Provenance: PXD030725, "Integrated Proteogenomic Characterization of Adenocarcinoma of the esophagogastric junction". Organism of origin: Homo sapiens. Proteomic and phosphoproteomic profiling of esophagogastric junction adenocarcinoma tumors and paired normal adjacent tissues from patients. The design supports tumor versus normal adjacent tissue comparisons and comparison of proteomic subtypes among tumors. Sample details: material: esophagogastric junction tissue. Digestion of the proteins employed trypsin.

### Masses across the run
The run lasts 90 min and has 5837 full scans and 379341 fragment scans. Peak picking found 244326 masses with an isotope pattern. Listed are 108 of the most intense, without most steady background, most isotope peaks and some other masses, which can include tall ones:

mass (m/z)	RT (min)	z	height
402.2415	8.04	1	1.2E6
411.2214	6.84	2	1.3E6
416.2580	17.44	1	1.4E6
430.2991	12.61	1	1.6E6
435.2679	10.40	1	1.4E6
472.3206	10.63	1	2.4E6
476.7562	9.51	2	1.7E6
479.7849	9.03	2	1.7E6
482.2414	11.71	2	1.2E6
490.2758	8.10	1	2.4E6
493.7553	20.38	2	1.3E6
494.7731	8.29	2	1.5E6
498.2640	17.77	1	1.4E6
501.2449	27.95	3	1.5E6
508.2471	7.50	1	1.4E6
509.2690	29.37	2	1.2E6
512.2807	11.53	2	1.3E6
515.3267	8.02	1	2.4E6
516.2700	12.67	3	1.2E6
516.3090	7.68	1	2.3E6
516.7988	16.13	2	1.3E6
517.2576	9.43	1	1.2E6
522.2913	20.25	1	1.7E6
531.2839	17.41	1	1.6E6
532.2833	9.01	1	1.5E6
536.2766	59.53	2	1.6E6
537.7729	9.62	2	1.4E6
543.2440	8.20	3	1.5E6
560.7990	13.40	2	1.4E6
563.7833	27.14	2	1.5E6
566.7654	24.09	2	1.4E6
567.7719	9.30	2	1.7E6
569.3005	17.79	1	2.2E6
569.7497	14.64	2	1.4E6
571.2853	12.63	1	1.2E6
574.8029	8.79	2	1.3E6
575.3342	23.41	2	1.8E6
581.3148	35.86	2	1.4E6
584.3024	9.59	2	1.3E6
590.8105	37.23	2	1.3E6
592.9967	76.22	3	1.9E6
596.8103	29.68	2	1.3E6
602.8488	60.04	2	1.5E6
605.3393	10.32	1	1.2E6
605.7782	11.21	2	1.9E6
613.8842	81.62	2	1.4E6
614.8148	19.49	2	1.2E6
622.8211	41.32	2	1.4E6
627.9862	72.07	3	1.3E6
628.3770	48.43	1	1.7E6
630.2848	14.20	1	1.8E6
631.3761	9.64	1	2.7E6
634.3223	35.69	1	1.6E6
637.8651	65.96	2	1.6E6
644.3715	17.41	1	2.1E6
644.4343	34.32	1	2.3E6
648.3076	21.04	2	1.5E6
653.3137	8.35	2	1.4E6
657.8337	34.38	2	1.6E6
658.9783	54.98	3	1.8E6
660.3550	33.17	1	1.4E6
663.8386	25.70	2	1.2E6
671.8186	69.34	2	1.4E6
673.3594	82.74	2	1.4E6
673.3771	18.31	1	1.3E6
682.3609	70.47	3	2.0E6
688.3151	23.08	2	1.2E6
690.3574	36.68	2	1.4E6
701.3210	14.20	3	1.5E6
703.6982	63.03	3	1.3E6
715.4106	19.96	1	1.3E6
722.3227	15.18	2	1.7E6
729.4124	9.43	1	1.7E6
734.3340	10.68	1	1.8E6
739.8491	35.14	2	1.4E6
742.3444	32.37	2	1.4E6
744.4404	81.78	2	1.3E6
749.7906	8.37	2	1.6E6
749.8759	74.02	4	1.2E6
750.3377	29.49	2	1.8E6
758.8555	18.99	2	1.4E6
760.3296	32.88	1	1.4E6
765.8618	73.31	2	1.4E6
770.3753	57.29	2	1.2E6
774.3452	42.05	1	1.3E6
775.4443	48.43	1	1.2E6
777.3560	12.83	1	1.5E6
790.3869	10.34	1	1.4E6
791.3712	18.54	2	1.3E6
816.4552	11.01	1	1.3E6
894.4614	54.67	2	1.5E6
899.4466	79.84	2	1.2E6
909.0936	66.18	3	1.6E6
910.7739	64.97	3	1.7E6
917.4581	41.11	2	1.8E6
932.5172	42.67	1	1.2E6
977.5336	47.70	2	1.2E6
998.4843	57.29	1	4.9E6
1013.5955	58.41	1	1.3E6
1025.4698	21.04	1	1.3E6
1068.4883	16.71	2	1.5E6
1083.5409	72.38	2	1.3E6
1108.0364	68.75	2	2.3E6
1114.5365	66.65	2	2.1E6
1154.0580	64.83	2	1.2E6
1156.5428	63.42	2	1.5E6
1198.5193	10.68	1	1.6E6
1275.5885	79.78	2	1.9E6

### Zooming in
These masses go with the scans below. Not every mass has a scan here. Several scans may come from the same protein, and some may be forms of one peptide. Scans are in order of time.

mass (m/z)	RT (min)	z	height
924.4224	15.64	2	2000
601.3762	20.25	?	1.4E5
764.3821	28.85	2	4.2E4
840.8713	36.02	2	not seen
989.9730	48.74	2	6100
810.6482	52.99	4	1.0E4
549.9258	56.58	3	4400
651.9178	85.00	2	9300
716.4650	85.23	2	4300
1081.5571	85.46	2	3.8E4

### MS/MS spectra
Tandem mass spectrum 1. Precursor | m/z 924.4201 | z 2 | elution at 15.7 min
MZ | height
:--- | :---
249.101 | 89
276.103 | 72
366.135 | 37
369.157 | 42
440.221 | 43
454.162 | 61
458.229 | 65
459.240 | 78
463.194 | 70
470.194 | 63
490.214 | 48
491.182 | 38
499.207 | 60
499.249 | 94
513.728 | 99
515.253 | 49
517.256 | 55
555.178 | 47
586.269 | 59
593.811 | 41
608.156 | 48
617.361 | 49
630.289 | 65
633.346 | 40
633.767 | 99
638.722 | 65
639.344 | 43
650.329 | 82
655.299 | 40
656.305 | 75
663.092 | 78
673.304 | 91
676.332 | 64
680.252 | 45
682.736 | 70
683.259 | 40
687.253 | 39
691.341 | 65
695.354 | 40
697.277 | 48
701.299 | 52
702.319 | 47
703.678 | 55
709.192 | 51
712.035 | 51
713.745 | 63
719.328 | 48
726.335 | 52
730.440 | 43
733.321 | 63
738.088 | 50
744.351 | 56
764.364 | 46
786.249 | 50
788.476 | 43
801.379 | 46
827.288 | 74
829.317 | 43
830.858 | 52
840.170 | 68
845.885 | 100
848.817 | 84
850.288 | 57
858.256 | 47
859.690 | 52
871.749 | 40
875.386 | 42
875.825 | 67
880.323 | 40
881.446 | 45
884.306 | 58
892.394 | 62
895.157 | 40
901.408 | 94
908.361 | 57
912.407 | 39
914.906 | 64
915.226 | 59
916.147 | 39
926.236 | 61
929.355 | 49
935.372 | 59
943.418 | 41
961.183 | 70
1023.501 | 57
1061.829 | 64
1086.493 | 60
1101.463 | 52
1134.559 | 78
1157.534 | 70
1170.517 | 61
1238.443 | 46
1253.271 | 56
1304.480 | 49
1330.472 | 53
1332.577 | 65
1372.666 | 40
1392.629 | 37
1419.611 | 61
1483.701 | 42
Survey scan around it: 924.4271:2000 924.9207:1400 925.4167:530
Explained peaks: 499.249 = b(6)-H2O; 673.304 = b(8)-H2O; 1157.534 = y(12); 630.289 = y(6); 458.229 = y(4); 691.341 = b(8); 1086.493 = y(11); 744.351 = b(9)-H2O; 517.256 = b(6); 801.379 = b(10)-H2O; 440.221 = y(4)-H2O
Putative peptide: ASATSVSSAGEQAAGDPEGR - very likely
From: Pantothenate kinase 2, mitochondrial (PANK2, Q9BZ23)

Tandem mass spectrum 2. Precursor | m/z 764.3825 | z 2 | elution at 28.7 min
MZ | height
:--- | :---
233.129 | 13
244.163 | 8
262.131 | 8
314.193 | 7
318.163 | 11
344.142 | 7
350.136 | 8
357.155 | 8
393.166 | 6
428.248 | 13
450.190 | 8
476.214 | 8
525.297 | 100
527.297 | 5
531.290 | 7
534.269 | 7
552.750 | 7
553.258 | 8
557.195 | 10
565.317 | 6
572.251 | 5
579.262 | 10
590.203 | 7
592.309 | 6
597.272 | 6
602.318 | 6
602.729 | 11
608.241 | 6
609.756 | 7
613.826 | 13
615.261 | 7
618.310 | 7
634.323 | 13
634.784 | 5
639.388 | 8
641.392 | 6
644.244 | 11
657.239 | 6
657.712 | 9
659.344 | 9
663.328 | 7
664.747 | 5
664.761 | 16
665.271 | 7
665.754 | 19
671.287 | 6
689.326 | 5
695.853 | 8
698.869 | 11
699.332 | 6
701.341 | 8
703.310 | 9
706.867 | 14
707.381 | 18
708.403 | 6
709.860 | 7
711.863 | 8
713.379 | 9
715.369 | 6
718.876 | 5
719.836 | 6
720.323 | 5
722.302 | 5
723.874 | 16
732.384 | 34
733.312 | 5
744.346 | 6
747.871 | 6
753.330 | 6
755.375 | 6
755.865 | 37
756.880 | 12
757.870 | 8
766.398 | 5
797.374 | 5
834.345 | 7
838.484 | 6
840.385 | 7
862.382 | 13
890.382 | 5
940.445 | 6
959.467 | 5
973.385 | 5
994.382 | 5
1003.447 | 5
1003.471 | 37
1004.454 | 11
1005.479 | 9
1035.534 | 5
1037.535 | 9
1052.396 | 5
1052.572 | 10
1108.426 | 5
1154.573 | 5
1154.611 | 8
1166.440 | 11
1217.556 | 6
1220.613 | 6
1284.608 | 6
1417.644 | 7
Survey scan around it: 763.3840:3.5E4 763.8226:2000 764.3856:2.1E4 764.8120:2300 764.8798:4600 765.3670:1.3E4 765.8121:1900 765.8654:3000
Explained peaks: 525.297 = y(5); 755.865 = prec-NH3(2+); 1003.471 = b(8); 732.384 = prec-CH4SO(2+); 428.248 = y(4); 634.323 = y(11)(2+); 862.382 = a(7); 233.129 = a(2); 1052.572 = y(9); 244.163 = y(2); 476.214 = b(4); 357.155 = b(3)-H2O; 755.375 = prec-H2O(2+); 753.330 = b(6); 1284.608 = b(11); 1035.534 = y(9)-NH3; 572.251 = b(5)-H2O; 689.326 = b(6)-CH4SO; 890.382 = b(7)
Putative peptide: M(ox)LNTNYHLPPSPK - near certain
From: ATP synthase F(0) complex subunit 8 (MT-ATP8, P03928)

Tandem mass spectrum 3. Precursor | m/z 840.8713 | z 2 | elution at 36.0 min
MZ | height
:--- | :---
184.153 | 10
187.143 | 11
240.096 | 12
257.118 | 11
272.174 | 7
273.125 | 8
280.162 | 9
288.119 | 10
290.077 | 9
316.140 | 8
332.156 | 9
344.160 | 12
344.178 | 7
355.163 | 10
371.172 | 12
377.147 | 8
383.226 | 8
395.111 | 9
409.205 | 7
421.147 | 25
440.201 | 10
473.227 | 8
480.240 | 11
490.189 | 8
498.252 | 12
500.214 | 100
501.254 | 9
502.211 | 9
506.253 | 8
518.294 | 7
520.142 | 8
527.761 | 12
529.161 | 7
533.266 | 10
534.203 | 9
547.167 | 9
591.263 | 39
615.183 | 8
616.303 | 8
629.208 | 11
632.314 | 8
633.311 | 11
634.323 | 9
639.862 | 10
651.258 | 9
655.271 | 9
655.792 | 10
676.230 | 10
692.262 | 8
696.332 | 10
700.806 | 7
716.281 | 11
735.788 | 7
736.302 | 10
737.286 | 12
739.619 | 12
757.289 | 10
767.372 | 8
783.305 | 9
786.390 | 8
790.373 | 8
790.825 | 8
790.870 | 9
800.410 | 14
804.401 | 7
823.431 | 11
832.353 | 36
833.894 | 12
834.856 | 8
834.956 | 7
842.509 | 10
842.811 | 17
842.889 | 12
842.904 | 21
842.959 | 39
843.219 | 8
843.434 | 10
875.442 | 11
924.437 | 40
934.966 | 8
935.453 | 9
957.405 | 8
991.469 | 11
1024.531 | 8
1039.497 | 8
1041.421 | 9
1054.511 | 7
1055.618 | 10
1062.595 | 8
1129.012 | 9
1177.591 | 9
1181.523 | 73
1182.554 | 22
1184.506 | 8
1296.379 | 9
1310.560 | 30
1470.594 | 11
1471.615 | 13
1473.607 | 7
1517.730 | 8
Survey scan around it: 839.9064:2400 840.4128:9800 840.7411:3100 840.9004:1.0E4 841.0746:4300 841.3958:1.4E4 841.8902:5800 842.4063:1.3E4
Explained peaks: 500.214 = b(4); 1181.523 = y(9); 924.437 = y(7); 591.263 = y(9)(2+); 832.353 = prec-NH3(2+); 1310.560 = y(10); 371.172 = b(3); 633.311 = y(5); 1470.594 = y(11); 655.792 = y(10)(2+); 757.289 = b(6); 344.178 = internal-TLE; 518.294 = y(4); 735.788 = y(11)(2+)
Putative peptide: PLC(cam)EPC(cam)YQDTLER - near certain
From: Filamin-binding LIM protein 1 (FBLIM1, Q8WUP2)

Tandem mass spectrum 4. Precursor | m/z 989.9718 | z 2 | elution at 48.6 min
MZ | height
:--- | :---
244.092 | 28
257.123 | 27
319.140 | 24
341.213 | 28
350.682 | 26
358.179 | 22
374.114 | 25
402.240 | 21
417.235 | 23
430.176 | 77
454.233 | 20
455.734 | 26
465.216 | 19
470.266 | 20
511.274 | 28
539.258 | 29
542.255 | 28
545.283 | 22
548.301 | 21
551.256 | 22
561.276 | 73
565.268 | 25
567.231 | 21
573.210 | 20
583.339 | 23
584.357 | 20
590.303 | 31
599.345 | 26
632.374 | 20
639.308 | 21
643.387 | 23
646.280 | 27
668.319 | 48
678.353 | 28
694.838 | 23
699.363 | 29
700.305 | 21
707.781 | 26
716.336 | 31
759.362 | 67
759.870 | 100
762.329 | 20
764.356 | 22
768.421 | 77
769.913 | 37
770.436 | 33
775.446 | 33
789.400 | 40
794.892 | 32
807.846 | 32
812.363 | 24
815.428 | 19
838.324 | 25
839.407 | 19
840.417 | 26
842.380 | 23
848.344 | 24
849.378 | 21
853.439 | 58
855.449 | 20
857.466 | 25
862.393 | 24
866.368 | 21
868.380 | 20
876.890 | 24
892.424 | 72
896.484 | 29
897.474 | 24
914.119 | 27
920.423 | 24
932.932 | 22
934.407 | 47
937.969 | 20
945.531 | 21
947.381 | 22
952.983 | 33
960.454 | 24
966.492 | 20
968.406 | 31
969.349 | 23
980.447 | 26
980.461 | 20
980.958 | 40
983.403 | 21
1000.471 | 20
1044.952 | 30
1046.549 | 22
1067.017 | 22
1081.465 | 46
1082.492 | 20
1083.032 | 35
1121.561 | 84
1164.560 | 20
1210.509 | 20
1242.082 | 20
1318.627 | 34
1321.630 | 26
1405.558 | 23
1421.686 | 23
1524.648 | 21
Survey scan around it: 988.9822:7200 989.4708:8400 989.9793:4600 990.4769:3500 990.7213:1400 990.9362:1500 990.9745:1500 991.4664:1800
Explained peaks: none
Putative peptide: no peptide assigned

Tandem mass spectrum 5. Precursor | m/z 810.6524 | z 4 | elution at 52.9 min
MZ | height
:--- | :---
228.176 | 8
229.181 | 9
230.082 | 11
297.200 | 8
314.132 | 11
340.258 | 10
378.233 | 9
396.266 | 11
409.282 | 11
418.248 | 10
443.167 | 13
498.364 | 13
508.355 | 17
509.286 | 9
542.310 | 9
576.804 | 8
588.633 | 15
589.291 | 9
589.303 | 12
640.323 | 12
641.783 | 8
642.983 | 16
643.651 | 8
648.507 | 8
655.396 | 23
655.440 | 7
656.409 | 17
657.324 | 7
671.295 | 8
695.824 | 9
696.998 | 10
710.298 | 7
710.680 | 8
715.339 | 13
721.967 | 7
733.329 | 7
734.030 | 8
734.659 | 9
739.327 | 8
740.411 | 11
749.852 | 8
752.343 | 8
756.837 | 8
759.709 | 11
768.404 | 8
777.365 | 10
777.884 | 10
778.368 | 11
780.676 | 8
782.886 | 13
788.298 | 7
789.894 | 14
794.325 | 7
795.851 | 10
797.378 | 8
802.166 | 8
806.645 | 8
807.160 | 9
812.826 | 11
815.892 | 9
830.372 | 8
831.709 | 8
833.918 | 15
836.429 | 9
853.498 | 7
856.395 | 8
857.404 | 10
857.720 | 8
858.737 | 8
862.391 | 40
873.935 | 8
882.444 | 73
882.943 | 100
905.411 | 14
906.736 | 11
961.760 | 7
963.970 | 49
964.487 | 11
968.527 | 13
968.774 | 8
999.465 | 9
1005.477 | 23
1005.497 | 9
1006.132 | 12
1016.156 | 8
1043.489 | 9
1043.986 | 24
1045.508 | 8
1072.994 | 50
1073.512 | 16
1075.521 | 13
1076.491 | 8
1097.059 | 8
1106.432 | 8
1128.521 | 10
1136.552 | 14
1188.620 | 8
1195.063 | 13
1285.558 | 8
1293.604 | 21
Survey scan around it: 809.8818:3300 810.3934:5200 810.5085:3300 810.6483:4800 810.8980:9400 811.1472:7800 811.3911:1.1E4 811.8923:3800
Explained peaks: 882.943 = y(14)(2+) M+1; 882.444 = y(14)(2+); 963.970 = y(15)(2+); 862.391 = y(21)(3+); 1043.986 = y(16)(2+); 655.396 = b(6); 508.355 = b(5)-H2O; 642.983 = y(15)(3+); 588.633 = y(14)(3+); 833.918 = y(13)(2+); 1136.552 = y(18)(2+); 905.411 = y(22)(3+); 715.339 = y(17)(3+); 968.527 = b(9); 1075.521 = y(8); 640.323 = y(5); 409.282 = b(4)-H2O; 314.132 = internal-PTD; 340.258 = b(3); 777.365 = y(12)(2+); 768.404 = y(6); 873.935 = y(14)-NH3(2+); 1188.620 = y(9); 853.498 = b(8)
Putative peptide: ILLSVEPTDQGC(cam)YPLNNHLFC(cam)KPC(cam)HVK - near certain
From: Filamin-binding LIM protein 1 (FBLIM1, Q8WUP2)

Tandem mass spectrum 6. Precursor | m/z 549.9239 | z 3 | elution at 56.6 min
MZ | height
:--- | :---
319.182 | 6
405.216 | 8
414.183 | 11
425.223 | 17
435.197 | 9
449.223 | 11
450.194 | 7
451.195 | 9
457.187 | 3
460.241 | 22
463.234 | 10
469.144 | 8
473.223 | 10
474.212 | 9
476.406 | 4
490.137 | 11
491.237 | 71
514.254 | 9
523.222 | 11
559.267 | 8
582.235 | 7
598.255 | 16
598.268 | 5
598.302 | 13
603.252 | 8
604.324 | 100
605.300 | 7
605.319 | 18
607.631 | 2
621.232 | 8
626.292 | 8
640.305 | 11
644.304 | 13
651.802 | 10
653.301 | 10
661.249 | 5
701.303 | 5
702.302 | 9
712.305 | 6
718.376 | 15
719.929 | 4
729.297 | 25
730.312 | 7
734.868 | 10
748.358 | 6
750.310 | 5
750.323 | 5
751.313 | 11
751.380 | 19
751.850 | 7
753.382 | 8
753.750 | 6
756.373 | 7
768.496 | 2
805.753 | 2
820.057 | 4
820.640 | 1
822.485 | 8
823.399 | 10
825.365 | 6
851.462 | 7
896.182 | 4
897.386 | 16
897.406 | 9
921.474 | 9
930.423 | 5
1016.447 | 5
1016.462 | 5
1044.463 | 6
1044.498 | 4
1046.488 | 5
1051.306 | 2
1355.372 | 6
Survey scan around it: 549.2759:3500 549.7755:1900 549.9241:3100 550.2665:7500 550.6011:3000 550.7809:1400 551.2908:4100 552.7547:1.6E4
Explained peaks: 604.324 = y(5); 491.237 = y(4); 729.297 = b(6); 460.241 = y(8)(2+); 751.380 = y(6); 897.386 = b(8); 598.255 = b(5); 651.802 = y(11)(2+); 473.223 = y(4)-H2O; 474.212 = y(4)-NH3; 1044.463 = b(9); 1016.462 = a(9); 701.303 = a(6)
Putative peptide: FPTHDMPAFIQMGR - very likely
From: Pantothenate kinase 2, mitochondrial (PANK2, Q9BZ23)

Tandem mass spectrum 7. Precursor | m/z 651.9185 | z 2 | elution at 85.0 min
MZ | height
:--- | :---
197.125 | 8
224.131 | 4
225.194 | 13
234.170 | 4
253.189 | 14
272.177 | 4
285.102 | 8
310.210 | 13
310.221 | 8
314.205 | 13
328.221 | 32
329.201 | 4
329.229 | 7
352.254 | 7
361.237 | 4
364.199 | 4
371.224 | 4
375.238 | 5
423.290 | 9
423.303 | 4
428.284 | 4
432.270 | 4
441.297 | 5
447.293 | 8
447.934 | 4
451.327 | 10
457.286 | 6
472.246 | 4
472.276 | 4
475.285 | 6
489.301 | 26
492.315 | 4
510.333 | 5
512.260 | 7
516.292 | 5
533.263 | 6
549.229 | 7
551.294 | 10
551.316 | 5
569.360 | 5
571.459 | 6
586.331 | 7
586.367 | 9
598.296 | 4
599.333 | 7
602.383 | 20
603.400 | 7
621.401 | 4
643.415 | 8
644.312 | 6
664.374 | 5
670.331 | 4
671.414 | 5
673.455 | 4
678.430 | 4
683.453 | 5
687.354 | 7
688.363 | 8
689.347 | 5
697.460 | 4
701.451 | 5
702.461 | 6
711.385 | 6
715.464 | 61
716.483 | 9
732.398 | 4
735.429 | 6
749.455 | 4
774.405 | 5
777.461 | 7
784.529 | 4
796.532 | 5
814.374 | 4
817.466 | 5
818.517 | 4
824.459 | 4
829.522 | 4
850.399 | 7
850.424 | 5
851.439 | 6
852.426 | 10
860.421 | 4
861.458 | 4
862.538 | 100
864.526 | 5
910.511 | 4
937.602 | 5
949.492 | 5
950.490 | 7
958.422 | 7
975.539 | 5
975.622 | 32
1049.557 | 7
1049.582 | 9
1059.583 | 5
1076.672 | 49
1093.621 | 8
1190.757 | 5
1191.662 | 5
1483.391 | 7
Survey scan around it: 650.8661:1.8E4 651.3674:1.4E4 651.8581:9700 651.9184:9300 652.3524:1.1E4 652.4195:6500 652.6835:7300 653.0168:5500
Explained peaks: 862.538 = y(7); 715.464 = y(6); 1076.672 = y(9); 328.221 = b(3); 975.622 = y(8); 489.301 = y(4); 602.383 = y(5); 310.210 = b(3)-H2O; 586.367 = y(10)-H2O(2+); 643.415 = prec-NH3(2+); 701.451 = b(6); 683.453 = b(6)-H2O; 796.532 = b(7)-H2O; 371.224 = y(3)-NH3; 697.460 = y(6)-H2O; 423.303 = b(4)-H2O; 472.276 = y(4)-NH3
Putative peptide: LLTLFLITQLK - near certain
From: ATP synthase F(0) complex subunit 8 (MT-ATP8, P03928)

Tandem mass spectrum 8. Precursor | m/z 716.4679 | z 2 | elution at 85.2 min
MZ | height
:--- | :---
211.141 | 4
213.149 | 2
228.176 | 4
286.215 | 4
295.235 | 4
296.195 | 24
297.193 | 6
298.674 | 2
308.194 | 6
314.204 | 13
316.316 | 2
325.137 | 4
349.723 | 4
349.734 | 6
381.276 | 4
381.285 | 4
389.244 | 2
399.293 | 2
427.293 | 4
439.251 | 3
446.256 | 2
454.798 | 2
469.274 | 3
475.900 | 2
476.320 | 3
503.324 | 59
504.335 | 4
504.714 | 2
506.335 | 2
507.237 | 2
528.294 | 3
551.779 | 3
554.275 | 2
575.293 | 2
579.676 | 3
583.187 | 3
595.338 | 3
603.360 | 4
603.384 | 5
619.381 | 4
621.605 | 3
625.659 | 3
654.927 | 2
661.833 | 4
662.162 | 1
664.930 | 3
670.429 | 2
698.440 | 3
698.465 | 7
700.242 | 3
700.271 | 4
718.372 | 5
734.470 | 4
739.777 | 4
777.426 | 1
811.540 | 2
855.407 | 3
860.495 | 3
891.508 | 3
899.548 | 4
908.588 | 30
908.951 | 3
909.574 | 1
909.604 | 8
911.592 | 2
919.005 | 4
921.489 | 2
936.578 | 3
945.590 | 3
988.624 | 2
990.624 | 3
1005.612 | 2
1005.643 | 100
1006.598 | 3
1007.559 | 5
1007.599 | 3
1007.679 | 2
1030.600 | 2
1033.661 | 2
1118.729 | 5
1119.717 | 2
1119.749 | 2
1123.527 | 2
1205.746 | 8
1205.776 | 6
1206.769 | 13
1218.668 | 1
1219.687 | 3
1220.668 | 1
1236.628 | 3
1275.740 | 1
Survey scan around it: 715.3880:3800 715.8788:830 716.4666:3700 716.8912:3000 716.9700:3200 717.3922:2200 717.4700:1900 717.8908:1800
Explained peaks: 1005.643 = y(9); 503.324 = y(9)(2+); 908.588 = y(8); 296.195 = b(3)-H2O; 314.204 = b(3); 698.465 = y(6); 308.194 = internal-LPP; 349.734 = y(6)(2+); 1205.776 = y(11); 603.384 = y(11)(2+); 1118.729 = y(10); 286.215 = a(3); 427.293 = b(4); 734.470 = b(7); 399.293 = a(4); 506.335 = b(5)-H2O; 811.540 = y(7); 389.244 = y(3); 454.798 = y(8)(2+); 988.624 = y(9)-NH3
Putative peptide: LLSLPPLPVITLR - near certain
From: BLOC-2 complex member HPS5 (HPS5, Q9UPZ3)

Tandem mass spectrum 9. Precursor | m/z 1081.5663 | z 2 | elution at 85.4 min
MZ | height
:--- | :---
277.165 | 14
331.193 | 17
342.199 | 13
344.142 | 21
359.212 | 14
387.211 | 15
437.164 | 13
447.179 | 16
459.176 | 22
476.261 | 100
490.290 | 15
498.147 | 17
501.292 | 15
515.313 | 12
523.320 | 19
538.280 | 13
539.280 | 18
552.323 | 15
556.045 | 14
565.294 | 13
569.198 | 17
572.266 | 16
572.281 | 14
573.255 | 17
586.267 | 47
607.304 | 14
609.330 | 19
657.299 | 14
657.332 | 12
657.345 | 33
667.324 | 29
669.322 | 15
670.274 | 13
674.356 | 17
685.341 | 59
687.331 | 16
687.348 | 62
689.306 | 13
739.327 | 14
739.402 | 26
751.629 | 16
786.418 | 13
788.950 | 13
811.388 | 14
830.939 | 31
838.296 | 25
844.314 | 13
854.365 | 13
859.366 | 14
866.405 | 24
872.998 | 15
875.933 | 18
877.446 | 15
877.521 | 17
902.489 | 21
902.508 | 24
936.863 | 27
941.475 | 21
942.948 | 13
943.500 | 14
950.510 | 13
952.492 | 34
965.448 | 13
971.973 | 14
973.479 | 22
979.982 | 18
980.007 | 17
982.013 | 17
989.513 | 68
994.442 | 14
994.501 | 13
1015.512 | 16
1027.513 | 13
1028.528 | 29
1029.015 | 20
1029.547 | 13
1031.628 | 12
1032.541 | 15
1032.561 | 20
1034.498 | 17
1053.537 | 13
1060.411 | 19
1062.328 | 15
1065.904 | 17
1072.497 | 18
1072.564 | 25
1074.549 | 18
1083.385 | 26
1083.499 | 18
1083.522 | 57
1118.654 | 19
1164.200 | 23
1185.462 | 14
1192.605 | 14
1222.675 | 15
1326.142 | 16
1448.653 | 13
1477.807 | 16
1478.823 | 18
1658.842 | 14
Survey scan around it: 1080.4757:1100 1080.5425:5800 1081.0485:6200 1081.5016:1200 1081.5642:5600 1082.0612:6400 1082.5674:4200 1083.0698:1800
Explained peaks: 685.341 = b(6); 586.267 = b(5); 657.345 = a(6); 667.324 = b(6)-H2O; 739.402 = y(13)(2+); 1072.564 = prec-H2O(2+); 609.330 = y(5); 1118.654 = y(10); 1478.823 = y(13) M+1; 1477.807 = y(13); 788.950 = y(14)(2+); 342.199 = b(3); 1031.628 = y(9)
Putative peptide: LLDDEVPFDSPLLVVYATR - very likely
From: BLOC-2 complex member HPS5 (HPS5, Q9UPZ3)

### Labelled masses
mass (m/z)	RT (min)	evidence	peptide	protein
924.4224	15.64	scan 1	ASATSVSSAGEQAAGDPEGR	PANK2
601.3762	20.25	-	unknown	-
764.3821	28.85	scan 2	M(ox)LNTNYHLPPSPK	MT-ATP8
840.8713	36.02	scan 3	PLC(cam)EPC(cam)YQDTLER	FBLIM1
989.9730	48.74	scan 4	unknown	-
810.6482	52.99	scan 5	ILLSVEPTDQGC(cam)YPLNNHLFC(cam)KPC(cam)HVK	FBLIM1
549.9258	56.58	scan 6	FPTHDMPAFIQMGR	PANK2
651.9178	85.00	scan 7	LLTLFLITQLK	MT-ATP8
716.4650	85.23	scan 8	LLSLPPLPVITLR	HPS5
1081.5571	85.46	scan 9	LLDDEVPFDSPLLVVYATR	HPS5

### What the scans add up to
- Scans 1 and 6: 2 peptides of Pantothenate kinase 2, mitochondrial (PANK2, Q9BZ23). These scans cover residues 139-158 and 287-300 of its 570 residues.
- Scans 2 and 7: 2 peptides of ATP synthase F(0) complex subunit 8 (MT-ATP8, P03928). These scans cover residues 17-40 of its 68 residues.
- Scans 3 and 5: 2 peptides of Filamin-binding LIM protein 1 (FBLIM1, Q8WUP2). These scans cover residues 230-242 and 340-366 of its 373 residues.
- Scans 8 and 9: 2 peptides of BLOC-2 complex member HPS5 (HPS5, Q9UPZ3). These scans cover residues 263-275 and 836-854 of its 1129 residues.